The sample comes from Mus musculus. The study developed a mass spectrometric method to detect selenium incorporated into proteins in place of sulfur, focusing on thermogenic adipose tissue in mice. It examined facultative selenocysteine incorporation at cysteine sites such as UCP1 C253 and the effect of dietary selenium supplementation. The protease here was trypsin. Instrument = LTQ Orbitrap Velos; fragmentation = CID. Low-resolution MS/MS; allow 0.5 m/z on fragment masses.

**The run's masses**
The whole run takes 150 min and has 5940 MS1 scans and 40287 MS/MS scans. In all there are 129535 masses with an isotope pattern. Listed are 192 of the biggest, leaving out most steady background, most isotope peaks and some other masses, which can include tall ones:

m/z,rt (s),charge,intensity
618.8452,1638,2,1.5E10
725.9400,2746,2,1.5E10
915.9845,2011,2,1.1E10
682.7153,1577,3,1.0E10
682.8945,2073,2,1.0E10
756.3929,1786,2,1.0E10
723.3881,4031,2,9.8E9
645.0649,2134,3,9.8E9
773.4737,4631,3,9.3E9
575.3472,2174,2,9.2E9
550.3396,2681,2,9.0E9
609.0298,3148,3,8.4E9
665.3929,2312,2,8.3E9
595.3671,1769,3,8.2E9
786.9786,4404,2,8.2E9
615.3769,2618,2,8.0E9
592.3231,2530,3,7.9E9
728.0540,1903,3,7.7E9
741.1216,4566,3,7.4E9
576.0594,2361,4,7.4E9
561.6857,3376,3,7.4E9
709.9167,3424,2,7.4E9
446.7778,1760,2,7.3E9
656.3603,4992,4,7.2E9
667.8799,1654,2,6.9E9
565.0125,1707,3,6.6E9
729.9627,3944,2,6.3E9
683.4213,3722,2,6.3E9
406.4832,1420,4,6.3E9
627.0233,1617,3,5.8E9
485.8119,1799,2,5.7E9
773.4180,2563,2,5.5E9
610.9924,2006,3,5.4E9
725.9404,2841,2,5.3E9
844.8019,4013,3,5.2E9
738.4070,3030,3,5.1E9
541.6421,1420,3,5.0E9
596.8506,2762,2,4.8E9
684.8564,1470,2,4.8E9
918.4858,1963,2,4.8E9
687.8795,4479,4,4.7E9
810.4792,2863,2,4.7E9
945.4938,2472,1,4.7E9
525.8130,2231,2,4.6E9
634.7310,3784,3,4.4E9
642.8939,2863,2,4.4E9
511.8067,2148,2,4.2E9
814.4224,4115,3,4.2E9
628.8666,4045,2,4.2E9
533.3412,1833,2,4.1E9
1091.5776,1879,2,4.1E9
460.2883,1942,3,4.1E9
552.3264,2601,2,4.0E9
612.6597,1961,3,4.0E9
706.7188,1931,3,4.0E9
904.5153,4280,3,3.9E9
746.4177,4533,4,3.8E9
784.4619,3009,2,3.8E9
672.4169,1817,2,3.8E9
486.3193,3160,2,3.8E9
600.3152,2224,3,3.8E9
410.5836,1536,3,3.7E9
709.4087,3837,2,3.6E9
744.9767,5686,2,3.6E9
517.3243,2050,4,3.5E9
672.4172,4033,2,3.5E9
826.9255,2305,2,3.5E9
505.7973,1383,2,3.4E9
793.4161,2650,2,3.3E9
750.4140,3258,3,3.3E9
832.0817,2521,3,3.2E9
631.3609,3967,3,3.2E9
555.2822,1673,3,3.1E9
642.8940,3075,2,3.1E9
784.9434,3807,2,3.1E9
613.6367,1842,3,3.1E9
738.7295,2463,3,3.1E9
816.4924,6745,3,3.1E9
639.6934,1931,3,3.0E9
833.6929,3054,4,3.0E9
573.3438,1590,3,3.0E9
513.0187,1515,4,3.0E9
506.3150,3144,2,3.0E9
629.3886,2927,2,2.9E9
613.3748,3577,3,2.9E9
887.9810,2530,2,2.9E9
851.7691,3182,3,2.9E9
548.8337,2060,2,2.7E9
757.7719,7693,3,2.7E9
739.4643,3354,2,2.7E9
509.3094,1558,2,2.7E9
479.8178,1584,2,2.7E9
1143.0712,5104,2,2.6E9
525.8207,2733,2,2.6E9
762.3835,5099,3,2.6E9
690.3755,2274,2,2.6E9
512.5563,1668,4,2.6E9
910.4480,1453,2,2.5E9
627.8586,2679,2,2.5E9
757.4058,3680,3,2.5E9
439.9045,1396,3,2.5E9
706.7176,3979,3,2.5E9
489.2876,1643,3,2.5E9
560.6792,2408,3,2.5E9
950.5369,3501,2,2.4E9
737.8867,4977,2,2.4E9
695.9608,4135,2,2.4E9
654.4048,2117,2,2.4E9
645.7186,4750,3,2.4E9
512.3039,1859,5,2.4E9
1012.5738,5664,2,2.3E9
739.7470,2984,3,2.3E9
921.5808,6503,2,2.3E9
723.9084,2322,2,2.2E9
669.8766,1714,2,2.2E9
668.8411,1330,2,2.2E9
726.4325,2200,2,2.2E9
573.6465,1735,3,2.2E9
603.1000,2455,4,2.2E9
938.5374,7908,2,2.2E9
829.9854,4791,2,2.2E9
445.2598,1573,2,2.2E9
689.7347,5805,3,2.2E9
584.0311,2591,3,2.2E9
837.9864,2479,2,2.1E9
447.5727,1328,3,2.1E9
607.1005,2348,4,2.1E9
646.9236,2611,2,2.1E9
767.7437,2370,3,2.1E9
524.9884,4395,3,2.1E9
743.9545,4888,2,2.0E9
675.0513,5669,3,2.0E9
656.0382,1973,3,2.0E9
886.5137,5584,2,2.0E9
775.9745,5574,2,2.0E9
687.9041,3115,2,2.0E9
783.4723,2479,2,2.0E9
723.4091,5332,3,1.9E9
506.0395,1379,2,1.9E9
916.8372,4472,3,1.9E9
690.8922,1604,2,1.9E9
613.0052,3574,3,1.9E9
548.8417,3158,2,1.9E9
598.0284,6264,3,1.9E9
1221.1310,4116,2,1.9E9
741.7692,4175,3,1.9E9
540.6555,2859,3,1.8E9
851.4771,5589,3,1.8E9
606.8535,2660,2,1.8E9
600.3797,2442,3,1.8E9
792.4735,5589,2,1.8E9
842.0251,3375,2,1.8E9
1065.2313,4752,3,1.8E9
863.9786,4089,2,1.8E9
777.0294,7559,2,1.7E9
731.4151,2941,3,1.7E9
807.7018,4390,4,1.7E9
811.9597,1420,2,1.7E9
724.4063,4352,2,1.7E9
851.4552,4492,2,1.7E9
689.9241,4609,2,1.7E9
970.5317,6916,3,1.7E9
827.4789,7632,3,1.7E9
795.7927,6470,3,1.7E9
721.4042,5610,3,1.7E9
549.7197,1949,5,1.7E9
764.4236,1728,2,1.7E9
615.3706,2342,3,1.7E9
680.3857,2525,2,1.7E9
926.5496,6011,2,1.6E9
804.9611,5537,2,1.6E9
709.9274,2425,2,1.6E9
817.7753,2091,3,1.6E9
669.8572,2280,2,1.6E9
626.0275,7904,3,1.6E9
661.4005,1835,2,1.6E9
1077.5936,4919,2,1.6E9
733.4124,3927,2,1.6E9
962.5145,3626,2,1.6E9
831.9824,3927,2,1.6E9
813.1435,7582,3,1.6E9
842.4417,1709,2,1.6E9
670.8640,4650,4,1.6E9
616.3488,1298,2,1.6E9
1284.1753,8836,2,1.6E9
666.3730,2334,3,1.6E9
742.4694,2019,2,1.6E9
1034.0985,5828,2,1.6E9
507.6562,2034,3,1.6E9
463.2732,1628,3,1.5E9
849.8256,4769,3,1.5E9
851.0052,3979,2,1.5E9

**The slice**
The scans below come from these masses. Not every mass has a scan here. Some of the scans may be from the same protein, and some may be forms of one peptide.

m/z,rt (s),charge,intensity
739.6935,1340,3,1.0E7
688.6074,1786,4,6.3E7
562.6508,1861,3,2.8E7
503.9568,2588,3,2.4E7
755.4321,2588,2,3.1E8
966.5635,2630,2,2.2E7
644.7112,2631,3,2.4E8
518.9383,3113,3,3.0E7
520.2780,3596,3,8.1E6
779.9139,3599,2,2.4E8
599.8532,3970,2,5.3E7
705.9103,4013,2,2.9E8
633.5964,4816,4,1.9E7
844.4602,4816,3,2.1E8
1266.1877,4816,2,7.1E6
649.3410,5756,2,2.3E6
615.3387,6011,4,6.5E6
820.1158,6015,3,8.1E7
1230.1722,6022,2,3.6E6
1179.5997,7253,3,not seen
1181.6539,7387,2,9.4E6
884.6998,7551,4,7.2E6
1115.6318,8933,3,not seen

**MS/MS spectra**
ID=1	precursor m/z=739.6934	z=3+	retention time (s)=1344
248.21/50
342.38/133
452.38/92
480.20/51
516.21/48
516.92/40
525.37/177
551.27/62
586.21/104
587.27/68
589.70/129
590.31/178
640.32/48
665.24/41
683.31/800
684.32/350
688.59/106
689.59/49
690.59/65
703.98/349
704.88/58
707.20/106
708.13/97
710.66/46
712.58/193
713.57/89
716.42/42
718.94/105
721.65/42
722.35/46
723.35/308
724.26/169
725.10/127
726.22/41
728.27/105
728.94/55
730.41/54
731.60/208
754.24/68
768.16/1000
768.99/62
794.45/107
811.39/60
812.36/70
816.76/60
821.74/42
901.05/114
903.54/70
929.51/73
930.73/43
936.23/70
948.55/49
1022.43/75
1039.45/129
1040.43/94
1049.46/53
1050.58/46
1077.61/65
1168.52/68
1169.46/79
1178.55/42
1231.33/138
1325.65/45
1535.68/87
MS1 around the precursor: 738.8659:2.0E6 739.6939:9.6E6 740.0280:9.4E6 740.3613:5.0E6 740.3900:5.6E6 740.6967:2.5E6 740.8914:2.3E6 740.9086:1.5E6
Peptide call: (+229.16)-LHQDPTQEC(+125.05)QPPAAGDR
Estimated confidence: 0.99
Not ruled out: n/a
Source protein: TBC1 domain family member 9B (Tbc1d9b, Q5SVR0)
Assignments: 586.21 (y6), 683.31 (y7), 342.38 (y7 2+), 811.39 (y8), 1039.45 (y9), 1168.52 (y10), 480.20 (b2), 723.35 (b4), 1049.46 (b7), 525.37 (b7 2+), 1178.55 (b8), 589.70 (b8 2+), 703.98 (b9 2+), 768.16 (b10 2+), 936.23 (b14 2+), 665.24 (y7-H2O), 903.54 (b6-H2O), 452.38 (a2 or b6-H2O 2+), 684.32 (y7 M+1), 724.26 (b4 M+1), 1040.43 (y9 M+1)

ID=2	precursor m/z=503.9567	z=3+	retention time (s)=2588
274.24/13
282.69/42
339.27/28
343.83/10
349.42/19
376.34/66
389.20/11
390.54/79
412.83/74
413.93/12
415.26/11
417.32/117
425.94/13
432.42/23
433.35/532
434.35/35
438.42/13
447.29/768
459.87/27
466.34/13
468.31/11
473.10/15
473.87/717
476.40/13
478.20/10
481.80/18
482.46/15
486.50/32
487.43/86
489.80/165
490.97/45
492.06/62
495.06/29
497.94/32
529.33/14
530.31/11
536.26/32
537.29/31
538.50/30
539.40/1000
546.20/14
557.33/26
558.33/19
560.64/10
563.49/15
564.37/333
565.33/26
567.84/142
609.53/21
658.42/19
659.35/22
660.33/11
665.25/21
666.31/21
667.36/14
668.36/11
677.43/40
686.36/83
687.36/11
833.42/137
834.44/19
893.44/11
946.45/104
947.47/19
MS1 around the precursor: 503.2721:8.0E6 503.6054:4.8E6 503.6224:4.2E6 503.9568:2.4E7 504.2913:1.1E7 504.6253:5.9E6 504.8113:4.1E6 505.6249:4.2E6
Peptide call: (+229.16)-GNEGVFIMGK(+229.16)
Estimated confidence: 0.99
Not ruled out: n/a
Source protein: Beta-sarcoglycan (Sgcb, P82349)
Assignments: 376.34 (y1), 433.35 (y2), 564.37 (y3), 282.69 (y3 2+), 677.43 (y4), 339.27 (y4 2+), 412.83 (y5 2+), 686.36 (b5), 833.42 (b6), 417.32 (b6 2+), 946.45 (b7), 473.87 (b7 2+), 539.40 (b8 2+), 567.84 (b9 2+), 659.35 (y4-H2O), 434.35 (y2 M+1), 565.33 (y3 M+1), 660.33 (y4-H2O M+1), 687.36 (b5 M+1), 834.44 (b6 M+1), 947.47 (b7 M+1)

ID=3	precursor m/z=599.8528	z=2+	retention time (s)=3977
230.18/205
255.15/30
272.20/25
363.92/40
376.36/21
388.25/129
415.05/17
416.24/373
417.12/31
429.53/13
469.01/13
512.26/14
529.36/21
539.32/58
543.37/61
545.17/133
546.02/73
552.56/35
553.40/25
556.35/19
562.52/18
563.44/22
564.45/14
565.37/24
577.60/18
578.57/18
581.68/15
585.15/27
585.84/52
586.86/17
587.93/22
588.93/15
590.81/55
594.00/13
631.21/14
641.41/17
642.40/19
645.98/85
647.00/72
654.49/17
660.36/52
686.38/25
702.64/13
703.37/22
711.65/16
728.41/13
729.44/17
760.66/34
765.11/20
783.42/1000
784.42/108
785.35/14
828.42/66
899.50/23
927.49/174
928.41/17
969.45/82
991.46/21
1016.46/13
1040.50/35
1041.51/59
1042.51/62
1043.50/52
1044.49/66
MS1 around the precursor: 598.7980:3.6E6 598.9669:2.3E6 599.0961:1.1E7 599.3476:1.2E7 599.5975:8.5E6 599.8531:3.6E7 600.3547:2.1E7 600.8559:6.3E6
Peptide call: (+229.16)-WPFPAVPR
Estimated confidence: 0.98
Not ruled out: n/a
Source protein: Tafazzin (Tafazzin, Q91WF0)
Assignments: 272.20 (y2), 539.32 (y5), 686.38 (y6), 783.42 (y7), 416.24 (b1), 660.36 (b3), 828.42 (b5), 927.49 (b6), 255.15 (y2-NH3), 388.25 (a1), 899.50 (a6), 590.81 (precursor-H2O 2+), 417.12 (b1 M+1), 784.42 (y7 M+1), 928.41 (b6 M+1)

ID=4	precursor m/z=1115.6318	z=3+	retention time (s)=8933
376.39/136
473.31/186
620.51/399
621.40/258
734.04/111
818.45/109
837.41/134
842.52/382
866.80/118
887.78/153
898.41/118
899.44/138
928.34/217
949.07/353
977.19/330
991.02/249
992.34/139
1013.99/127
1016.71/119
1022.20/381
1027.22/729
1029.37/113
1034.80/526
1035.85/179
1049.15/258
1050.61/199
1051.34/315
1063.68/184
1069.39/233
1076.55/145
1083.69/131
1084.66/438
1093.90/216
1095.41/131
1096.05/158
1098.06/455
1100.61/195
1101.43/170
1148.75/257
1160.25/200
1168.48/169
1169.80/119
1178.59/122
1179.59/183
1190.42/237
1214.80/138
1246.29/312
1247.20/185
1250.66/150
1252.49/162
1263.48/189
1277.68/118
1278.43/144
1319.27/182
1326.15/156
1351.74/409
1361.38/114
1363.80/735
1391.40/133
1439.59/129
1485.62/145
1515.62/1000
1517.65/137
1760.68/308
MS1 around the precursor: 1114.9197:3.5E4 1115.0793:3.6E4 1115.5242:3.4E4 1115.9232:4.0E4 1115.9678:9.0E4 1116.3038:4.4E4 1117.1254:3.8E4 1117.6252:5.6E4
Peptide call: (+229.16)-C(+125.05)IVVEEGK(+229.16)EILVGDVGATITDPFK(+229.16)
Estimated confidence: 0.99
Not ruled out: n/a
Source protein: Destrin (Dstn, Q9R0P5)
Assignments: 376.39 (y1), 620.51 (y3), 1050.61 (y7), 1178.59 (y9), 1277.68 (y10), 898.41 (b5), 842.52 (b10 2+), 977.19 (b13 2+), 1034.80 (b14 2+), 1485.62 (b23 2+), 818.45 (y5-H2O), 1246.29 (b19-H2O 2+)

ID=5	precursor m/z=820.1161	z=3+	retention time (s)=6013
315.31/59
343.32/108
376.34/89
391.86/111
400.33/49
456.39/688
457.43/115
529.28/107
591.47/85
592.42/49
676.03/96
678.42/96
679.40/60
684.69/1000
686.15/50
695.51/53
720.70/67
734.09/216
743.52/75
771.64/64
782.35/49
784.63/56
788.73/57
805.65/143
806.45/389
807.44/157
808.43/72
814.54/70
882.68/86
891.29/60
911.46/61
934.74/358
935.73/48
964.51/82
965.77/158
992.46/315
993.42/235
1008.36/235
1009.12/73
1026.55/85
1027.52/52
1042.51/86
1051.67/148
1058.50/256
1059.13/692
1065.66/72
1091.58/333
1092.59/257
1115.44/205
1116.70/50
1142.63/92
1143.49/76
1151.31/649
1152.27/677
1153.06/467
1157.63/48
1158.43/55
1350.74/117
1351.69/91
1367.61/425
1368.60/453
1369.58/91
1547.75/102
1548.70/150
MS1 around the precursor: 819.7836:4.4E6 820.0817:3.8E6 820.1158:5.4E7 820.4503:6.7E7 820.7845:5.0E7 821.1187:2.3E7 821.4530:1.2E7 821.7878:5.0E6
Peptide call: (+229.16)-ITFSQWVPLMDESYRK(+229.16)
Estimated confidence: 0.99
Not ruled out: n/a
Source protein: Bifunctional epoxide hydrolase 2 (Ephx2, P34914)
Assignments: 376.34 (y1), 695.51 (y3), 782.35 (y4), 391.86 (y4 2+), 911.46 (y5), 456.39 (y5 2+), 1026.55 (y6), 1157.63 (y7), 1367.61 (y9), 684.69 (y9 2+), 734.09 (y10 2+), 891.29 (y12 2+), 934.74 (y13 2+), 1058.50 (y15 2+), 343.32 (b1), 591.47 (b3), 678.42 (b4), 806.45 (b5), 992.46 (b6), 1091.58 (b7), 1547.75 (b11), 882.68 (b13 2+), 1042.51 (b15 2+), 1350.74 (y9-NH3), 315.31 (a1), 1008.36 (y14 2+ or y6-H2O), 807.44 (b5 M+1), 993.42 (b6 M+1), 1027.52 (y6 M+1), 1092.59 (b7 M+1), 1351.69 (y9-NH3 M+1), 1368.60 (y9 M+1)

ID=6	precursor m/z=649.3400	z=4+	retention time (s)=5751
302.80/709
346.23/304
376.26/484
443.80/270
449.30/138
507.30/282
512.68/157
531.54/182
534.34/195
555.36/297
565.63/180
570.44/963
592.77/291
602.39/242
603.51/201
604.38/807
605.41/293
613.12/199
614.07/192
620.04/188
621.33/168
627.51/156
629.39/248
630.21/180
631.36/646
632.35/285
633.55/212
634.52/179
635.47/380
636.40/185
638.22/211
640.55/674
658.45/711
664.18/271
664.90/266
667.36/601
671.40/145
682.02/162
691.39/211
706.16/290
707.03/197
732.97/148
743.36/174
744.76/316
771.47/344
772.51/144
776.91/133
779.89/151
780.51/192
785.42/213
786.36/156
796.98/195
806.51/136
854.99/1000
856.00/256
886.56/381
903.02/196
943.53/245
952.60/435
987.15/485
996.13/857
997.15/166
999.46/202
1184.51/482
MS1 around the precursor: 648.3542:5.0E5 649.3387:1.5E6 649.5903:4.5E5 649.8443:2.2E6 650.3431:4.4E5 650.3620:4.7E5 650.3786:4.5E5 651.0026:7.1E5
Peptide call: (+229.16)-AVASLNTPFMPPDPDVSPMK(+229.16), carrying a sodium ion in place of a proton (+21.982 Da) at an undetermined site
Estimated confidence: 0.90
Not ruled out: n/a
Source protein: Bifunctional epoxide hydrolase 2 (Ephx2, P34914)
Assignments: 376.26 (y1), 507.30 (y2), 604.38 (y3), 302.80 (y3 2+), 691.39 (y4), 346.23 (y4 2+), 570.44 (y8 2+), 667.36 (y10 2+), 732.97 (y11 2+), 806.51 (y12 2+), 854.99 (y13 2+), 671.40 (b5), 785.42 (b6), 886.56 (b7), 631.36 (b10 2+), 903.02 (b15 2+), 952.60 (b16 2+), 996.13 (b17 2+), 776.91 (b13-H2O 2+), 943.53 (b16-H2O 2+), 987.15 (b17-H2O 2+), 605.41 (y3 M+1)

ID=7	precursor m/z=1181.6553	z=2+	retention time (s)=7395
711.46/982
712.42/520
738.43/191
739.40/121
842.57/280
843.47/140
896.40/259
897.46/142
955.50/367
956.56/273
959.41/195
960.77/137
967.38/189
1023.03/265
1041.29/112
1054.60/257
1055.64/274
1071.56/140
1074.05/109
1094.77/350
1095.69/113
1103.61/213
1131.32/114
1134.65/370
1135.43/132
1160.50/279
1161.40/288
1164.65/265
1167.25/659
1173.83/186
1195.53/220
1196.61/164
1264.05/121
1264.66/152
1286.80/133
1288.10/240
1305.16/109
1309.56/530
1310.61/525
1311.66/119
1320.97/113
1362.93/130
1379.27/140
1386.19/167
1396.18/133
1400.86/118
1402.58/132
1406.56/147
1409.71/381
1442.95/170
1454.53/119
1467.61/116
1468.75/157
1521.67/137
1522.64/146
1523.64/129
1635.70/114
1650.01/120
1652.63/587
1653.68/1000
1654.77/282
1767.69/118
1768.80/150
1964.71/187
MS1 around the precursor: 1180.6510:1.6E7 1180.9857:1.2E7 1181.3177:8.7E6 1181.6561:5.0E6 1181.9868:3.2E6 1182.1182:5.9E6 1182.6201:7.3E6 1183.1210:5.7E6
Peptide call: none found

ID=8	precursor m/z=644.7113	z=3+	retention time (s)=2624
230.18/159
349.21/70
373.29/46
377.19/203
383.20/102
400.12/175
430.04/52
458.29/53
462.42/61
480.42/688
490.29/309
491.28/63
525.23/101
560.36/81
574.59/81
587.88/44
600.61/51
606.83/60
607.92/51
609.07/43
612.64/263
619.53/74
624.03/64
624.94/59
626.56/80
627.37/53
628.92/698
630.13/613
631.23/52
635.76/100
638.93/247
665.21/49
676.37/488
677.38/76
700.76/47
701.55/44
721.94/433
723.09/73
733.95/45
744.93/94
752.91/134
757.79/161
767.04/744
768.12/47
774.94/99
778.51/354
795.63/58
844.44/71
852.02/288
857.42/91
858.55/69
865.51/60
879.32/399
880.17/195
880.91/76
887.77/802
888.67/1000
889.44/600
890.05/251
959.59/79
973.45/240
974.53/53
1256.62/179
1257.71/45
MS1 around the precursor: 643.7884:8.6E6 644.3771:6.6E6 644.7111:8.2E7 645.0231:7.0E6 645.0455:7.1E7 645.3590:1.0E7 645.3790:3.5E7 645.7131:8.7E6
Peptide call: (+229.16)-FLWPAETTK(+229.16)PQR
Estimated confidence: 0.99
Not ruled out: n/a
Source protein: Mitochondrial mRNA pseudouridine synthase Rpusd3 (Rpusd3, Q14AI6)
Assignments: 400.12 (y3), 959.59 (y6), 480.42 (y6 2+), 1256.62 (y9), 628.92 (y9 2+), 721.94 (y10 2+), 778.51 (y11 2+), 377.19 (b1), 490.29 (b2), 676.37 (b3), 844.44 (b5), 973.45 (b6), 767.04 (b9 2+), 879.32 (b11 2+), 383.20 (y3-NH3), 349.21 (a1), 638.93 (precursor-H2O 3+), 491.28 (b2 M+1), 677.38 (b3 M+1), 974.53 (b6 M+1), 1257.71 (y9 M+1)

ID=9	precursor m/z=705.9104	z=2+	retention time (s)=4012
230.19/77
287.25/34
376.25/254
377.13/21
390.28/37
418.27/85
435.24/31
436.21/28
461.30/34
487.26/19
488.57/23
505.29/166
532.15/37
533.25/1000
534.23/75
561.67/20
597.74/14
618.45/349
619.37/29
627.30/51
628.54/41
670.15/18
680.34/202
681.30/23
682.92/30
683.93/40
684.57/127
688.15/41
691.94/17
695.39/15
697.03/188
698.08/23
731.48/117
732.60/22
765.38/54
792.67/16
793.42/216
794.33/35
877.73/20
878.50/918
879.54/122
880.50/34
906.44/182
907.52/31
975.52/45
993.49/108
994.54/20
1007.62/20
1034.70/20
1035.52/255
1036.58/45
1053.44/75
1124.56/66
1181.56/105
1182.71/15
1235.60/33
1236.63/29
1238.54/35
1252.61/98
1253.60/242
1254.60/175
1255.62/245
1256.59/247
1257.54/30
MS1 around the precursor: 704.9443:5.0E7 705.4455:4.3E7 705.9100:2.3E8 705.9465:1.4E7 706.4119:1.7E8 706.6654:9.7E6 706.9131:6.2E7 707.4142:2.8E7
Peptide call: (+229.16)-GMDFILEK(+229.16)
Estimated confidence: 0.99
Not ruled out: n/a
Source protein: Tafazzin (Tafazzin, Q91WF0)
Assignments: 376.25 (y1), 618.45 (y3), 731.48 (y4), 878.50 (y5), 993.49 (y6), 1124.56 (y7), 287.25 (b1), 418.27 (b2), 533.25 (b3), 680.34 (b4), 793.42 (b5), 906.44 (b6), 1035.52 (b7), 487.26 (y2-H2O), 975.52 (y6-H2O), 390.28 (a2), 765.38 (a5), 1007.62 (a7), 505.29 (y2 or a3), 697.03 (precursor-H2O 2+), 377.13 (y1 M+1), 534.23 (b3 M+1), 619.37 (y3 M+1), 681.30 (b4 M+1), 732.60 (y4 M+1), 794.33 (b5 M+1), 879.54 (y5 M+1), 907.52 (b6 M+1), 994.54 (y6 M+1), 1036.58 (b7 M+1)

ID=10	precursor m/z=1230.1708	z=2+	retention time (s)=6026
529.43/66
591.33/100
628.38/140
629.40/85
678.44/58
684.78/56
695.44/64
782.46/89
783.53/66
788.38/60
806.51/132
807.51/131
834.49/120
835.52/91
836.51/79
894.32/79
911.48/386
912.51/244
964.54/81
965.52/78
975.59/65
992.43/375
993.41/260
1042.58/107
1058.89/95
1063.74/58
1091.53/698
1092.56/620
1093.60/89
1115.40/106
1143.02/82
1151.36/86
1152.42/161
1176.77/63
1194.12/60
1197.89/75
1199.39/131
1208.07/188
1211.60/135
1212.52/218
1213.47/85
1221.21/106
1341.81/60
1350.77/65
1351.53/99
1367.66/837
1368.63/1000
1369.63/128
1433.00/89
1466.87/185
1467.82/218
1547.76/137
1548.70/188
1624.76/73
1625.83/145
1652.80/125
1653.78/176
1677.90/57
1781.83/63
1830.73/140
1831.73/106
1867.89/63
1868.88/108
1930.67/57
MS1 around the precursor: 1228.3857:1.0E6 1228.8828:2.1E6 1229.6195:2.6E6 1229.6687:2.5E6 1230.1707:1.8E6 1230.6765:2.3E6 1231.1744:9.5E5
Peptide call: (+229.16)-ITFSQWVPLMDESYRK(+229.16) picked at isotope +1
Estimated confidence: 0.99
Not ruled out: n/a
Source protein: Bifunctional epoxide hydrolase 2 (Ephx2, P34914)
Assignments: 695.44 (y3), 782.46 (y4), 911.48 (y5), 1367.66 (y9), 684.78 (y9 2+), 1466.87 (y10), 1652.80 (y11), 1867.89 (y13), 591.33 (b3), 806.51 (b5), 992.43 (b6), 1091.53 (b7), 1547.76 (b11), 894.32 (y5-NH3), 1350.77 (y9-NH3), 788.38 (b5-H2O), 975.59 (b6-NH3), 964.54 (a6), 912.51 (y5 M+1), 993.41 (b6 M+1)

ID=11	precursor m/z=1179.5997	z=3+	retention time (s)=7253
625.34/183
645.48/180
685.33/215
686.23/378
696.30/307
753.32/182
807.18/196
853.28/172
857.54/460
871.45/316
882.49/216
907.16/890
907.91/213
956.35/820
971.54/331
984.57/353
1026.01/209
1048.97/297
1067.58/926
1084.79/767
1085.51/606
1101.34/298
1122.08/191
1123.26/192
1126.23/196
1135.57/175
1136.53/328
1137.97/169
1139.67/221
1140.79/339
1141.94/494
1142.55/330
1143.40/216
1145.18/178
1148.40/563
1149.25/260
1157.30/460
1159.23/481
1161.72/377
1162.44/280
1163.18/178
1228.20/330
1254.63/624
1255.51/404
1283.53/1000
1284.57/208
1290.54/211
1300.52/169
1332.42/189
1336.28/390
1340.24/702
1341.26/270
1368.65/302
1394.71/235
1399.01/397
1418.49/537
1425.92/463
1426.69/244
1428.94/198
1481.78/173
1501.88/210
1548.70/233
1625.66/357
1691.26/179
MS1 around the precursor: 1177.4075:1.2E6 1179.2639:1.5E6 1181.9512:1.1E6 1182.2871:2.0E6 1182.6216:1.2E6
Peptide call: (+229.16)-LLHSPHQN(+0.98)VC(+125.05)EQAVWALGNIIGDGPQC(+125.05)R picked at isotope +1
Estimated confidence: 0.40
Not ruled out: (+229.16)-LLHSPHQ(+0.98)NVC(+125.05)EQAVWALGNIIGDGPQC(+125.05)R picked at isotope +1 0.15; (+229.16)-LLHSPHQNVC(+125.05)EQ(+0.98)AVWALGNIIGDGPQC(+125.05)R picked at isotope +1 0.10; (+229.16)-LLHSPHQNVC(+125.05)EQAVWALGNIIGDGPQC(+125.05)R picked at isotope +2 0.10
Source protein: Importin subunit alpha-3 (Kpna4, O35343) (or a close relative), if the peptide is right
Assignments for the first candidate: 685.33 (y5), 857.54 (y7), 1254.63 (y11), 1140.79 (y19 2+), 1428.94 (y24 2+), 871.45 (b12 2+), 907.16 (b13 2+), 956.35 (b14 2+), 1085.51 (b16 2+), 1141.94 (b17 2+), 1283.53 (b20 2+), 1340.24 (b21 2+), 1368.65 (b22 2+), 1139.67 (b8-H2O), 1255.51 (y11 M+1)

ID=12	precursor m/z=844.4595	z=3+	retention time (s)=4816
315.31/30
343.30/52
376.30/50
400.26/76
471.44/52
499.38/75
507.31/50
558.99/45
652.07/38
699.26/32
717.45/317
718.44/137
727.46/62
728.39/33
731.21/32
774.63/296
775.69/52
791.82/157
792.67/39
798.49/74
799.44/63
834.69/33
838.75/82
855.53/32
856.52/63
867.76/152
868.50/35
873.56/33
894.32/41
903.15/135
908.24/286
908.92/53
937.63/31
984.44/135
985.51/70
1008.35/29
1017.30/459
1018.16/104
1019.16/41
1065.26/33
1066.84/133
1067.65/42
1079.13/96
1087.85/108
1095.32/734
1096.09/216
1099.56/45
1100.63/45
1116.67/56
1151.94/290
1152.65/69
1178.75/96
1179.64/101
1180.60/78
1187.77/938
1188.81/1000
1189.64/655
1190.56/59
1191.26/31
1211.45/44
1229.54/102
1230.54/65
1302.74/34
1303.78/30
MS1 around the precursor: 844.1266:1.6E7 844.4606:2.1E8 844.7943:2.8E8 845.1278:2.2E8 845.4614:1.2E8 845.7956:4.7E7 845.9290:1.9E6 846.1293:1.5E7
Peptide call: (+229.16)-LGVC(+125.05)AGESSAWGSVRPLMK(+229.16)
Estimated confidence: 0.99
Not ruled out: n/a
Source protein: Polyisoprenoid diphosphate/phosphate phosphohydrolase PLPP6 (Plpp6, Q9D4F2)
Assignments: 376.30 (y1), 507.31 (y2), 717.45 (y4), 873.56 (y5), 1116.67 (y8), 1302.74 (y9), 652.07 (y9 2+), 774.63 (y12 2+), 867.76 (y14 2+), 903.15 (y15 2+), 1017.30 (y16 2+), 1066.84 (y17 2+), 1095.32 (y18 2+), 343.30 (b1), 400.26 (b2), 499.38 (b3), 727.46 (b4), 798.49 (b5), 984.44 (b7), 1229.54 (b10), 908.24 (b15 2+), 856.52 (y5-NH3), 315.31 (a1), 471.44 (a3), 718.44 (y4 M+1), 728.39 (b4 M+1), 985.51 (b7 M+1), 1230.54 (b10 M+1), 1303.78 (y9 M+1)

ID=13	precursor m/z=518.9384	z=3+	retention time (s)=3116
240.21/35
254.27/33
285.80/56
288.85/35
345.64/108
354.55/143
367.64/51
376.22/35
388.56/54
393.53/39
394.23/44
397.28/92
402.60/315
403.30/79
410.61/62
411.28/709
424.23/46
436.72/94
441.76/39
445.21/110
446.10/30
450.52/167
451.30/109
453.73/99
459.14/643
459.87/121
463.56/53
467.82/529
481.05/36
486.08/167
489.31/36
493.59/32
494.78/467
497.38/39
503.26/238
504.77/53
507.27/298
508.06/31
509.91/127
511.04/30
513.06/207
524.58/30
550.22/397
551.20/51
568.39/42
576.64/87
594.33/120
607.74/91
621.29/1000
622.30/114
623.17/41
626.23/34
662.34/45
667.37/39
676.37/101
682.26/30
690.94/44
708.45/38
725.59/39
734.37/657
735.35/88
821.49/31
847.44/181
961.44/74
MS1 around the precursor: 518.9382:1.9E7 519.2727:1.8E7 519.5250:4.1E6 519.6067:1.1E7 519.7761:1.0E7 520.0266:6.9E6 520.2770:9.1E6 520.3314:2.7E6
Peptide call: (+229.16)-NYSNLLAFC(+125.05)R
Estimated confidence: 0.99
Not ruled out: n/a
Source protein: Metaxin-2 (Mtx2, O88441)
Assignments: 403.30 (y2), 550.22 (y3), 621.29 (y4), 734.37 (y5), 367.64 (y5 2+), 847.44 (y6), 424.23 (y6 2+), 961.44 (y7), 507.27 (b2), 594.33 (b3), 708.45 (b4), 821.49 (b5), 411.28 (b5 2+), 467.82 (b6 2+), 503.26 (b7 2+), 576.64 (b8 2+), 690.94 (b9 2+), 489.31 (b2-H2O), 513.06 (precursor-H2O 3+), 551.20 (y3 M+1), 622.30 (y4 M+1), 735.35 (y5 M+1)

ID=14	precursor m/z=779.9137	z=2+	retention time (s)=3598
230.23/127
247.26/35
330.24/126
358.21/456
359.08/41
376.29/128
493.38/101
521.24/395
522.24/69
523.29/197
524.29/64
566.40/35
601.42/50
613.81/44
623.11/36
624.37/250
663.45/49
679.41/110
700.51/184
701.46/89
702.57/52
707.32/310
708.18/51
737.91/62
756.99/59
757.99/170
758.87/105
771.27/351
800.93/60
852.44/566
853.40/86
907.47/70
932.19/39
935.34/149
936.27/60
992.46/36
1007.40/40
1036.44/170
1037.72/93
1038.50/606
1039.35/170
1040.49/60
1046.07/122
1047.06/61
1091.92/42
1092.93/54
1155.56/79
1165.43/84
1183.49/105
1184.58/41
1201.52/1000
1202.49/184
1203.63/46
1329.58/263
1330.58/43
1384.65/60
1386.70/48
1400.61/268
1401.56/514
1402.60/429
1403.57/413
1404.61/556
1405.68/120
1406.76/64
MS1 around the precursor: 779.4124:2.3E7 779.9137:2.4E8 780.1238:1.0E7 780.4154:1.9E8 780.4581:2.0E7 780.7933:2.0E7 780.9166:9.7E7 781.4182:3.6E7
Peptide call: (+229.16)-QYWC(+125.05)TFK(+229.16)
Estimated confidence: 0.99
Not ruled out: n/a
Source protein: Fermitin family homolog 2 (Fermt2, Q8CIB5)
Assignments: 376.29 (y1), 523.29 (y2), 624.37 (y3), 852.44 (y4), 1038.50 (y5), 1201.52 (y6), 601.42 (y6 2+), 358.21 (b1), 521.24 (b2), 707.32 (b3), 935.34 (b4), 1036.44 (b5), 1183.49 (b6), 1165.43 (b6-H2O), 330.24 (a1), 493.38 (a2), 679.41 (a3), 907.47 (a4), 1155.56 (a6), 771.27 (precursor-H2O 2+), 359.08 (b1 M+1), 522.24 (b2 M+1), 524.29 (y2 M+1), 708.18 (b3 M+1), 853.40 (y4 M+1), 936.27 (b4 M+1), 1039.35 (y5 M+1), 1202.49 (y6 M+1)

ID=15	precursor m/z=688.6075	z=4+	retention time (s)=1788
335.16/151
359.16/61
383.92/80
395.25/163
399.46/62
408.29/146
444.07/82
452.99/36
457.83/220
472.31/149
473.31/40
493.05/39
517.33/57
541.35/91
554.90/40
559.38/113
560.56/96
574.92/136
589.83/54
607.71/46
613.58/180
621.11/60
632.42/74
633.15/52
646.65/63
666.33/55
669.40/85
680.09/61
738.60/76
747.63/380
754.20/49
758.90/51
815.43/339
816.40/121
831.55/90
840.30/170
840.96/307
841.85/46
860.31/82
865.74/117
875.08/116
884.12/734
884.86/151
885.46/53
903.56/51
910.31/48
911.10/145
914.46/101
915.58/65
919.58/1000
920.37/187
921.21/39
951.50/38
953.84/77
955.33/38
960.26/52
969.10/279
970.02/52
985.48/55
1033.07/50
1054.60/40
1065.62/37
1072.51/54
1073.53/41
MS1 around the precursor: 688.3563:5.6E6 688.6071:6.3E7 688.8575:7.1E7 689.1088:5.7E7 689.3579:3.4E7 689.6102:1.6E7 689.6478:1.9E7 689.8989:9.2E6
Peptide call: (+229.16)-EISQQVASWTEDDEDTRK(+229.16)R
Estimated confidence: 0.99
Not ruled out: n/a
Source protein: Peroxisomal N(1)-acetyl-spermine/spermidine oxidase (Paox, Q8C0L6)
Assignments: 395.25 (y4 2+), 574.92 (y7 2+), 747.63 (y10 2+), 840.30 (y11 2+), 884.12 (y12 2+), 919.58 (y13 2+), 613.58 (y13 3+), 969.10 (y14 2+), 359.16 (b1), 472.31 (b2), 559.38 (b3), 815.43 (b5), 914.46 (b6), 985.48 (b7), 1072.51 (b8), 831.55 (y11-H2O 2+), 875.08 (y12-H2O 2+), 541.35 (b3-H2O), 669.40 (b4-H2O), 1054.60 (b8-H2O), 473.31 (b2 M+1), 816.40 (b5 M+1), 1073.53 (b8 M+1)

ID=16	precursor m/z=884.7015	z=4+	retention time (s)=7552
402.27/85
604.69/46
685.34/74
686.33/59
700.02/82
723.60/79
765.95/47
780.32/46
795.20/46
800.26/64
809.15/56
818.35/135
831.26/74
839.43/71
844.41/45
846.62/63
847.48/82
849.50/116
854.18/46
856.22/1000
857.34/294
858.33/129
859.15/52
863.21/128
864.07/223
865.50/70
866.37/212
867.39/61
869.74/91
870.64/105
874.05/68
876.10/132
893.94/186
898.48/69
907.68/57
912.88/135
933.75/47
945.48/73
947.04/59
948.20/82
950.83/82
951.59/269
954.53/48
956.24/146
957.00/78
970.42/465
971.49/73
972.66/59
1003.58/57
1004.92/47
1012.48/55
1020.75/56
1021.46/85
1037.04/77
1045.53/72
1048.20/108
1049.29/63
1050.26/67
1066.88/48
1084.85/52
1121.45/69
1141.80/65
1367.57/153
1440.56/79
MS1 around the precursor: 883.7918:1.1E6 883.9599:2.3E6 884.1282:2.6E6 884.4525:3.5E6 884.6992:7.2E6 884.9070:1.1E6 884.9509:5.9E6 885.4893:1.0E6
Peptide call: (+229.16)-LLHSPHQNVC(+125.05)EQAVWALGNIIGDGPQC(+125.05)R picked at isotope +1
Estimated confidence: 0.90
Not ruled out: n/a
Source protein: Importin subunit alpha-3 (Kpna4, O35343) (or a close relative)
Assignments: 685.34 (y5), 800.26 (y6), 970.42 (y8), 1367.57 (y12), 956.24 (b14 2+), 700.02 (b15 3+), 818.35 (b19 3+), 856.22 (b20 3+), 912.88 (b22 3+), 950.83 (b23 3+), 971.49 (y8 M+1)

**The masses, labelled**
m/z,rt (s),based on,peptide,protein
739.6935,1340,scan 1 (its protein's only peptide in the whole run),(+229.16)-LHQDPTQEC(+125.05)QPPAAGDR,Tbc1d9b (rests on one peptide)
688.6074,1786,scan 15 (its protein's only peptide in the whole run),(+229.16)-EISQQVASWTEDDEDTRK(+229.16)R,Paox (rests on one peptide)
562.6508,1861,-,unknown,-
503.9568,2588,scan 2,(+229.16)-GNEGVFIMGK(+229.16),Sgcb
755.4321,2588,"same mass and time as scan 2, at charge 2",(+229.16)-GNEGVFIMGK(+229.16),Sgcb
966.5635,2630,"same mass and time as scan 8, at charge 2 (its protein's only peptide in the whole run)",(+229.16)-FLWPAETTK(+229.16)PQR,Rpusd3 (rests on one peptide)
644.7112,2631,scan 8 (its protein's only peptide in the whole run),(+229.16)-FLWPAETTK(+229.16)PQR,Rpusd3 (rests on one peptide)
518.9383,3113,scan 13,(+229.16)-NYSNLLAFC(+125.05)R,Mtx2
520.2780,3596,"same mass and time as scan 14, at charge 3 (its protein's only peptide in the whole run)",(+229.16)-QYWC(+125.05)TFK(+229.16),Fermt2 (rests on one peptide)
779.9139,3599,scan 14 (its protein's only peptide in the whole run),(+229.16)-QYWC(+125.05)TFK(+229.16),Fermt2 (rests on one peptide)
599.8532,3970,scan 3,(+229.16)-WPFPAVPR,Tafazzin
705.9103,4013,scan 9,(+229.16)-GMDFILEK(+229.16),Tafazzin
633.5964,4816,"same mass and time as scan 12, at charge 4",(+229.16)-LGVC(+125.05)AGESSAWGSVRPLMK(+229.16),Plpp6
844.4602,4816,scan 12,(+229.16)-LGVC(+125.05)AGESSAWGSVRPLMK(+229.16),Plpp6
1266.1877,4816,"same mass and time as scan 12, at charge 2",(+229.16)-LGVC(+125.05)AGESSAWGSVRPLMK(+229.16),Plpp6
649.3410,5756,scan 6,"(+229.16)-AVASLNTPFMPPDPDVSPMK(+229.16), carrying a sodium ion in place of a proton (+21.982 Da) at an undetermined site",Ephx2
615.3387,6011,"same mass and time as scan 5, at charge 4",(+229.16)-ITFSQWVPLMDESYRK(+229.16),Ephx2
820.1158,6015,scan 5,(+229.16)-ITFSQWVPLMDESYRK(+229.16),Ephx2
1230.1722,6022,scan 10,(+229.16)-ITFSQWVPLMDESYRK(+229.16) picked at isotope +1,Ephx2
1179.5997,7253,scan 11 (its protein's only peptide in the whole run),(+229.16)-LLHSPHQN(+0.98)VC(+125.05)EQAVWALGNIIGDGPQC(+125.05)R picked at isotope +1 (only a guess),"Kpna4 (or a close relative), if the peptide is right (rests on one peptide)"
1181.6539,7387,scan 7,unknown,-
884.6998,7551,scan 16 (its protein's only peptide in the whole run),(+229.16)-LLHSPHQNVC(+125.05)EQAVWALGNIIGDGPQC(+125.05)R picked at isotope +1,Kpna4 (or a close relative) (rests on one peptide)
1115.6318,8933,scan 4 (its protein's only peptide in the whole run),(+229.16)-C(+125.05)IVVEEGK(+229.16)EILVGDVGATITDPFK(+229.16),Dstn (rests on one peptide)

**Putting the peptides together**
- Scans 3 and 9: 2 peptides of Tafazzin (Tafazzin, Q91WF0). These scans cover residues 7-14 and 131-138 of its 262 residues.
- Scans 5, 6 and 10: 2 peptides of Bifunctional epoxide hydrolase 2 (Ephx2, P34914). These scans cover residues 58-73 and 352-371 of its 554 residues.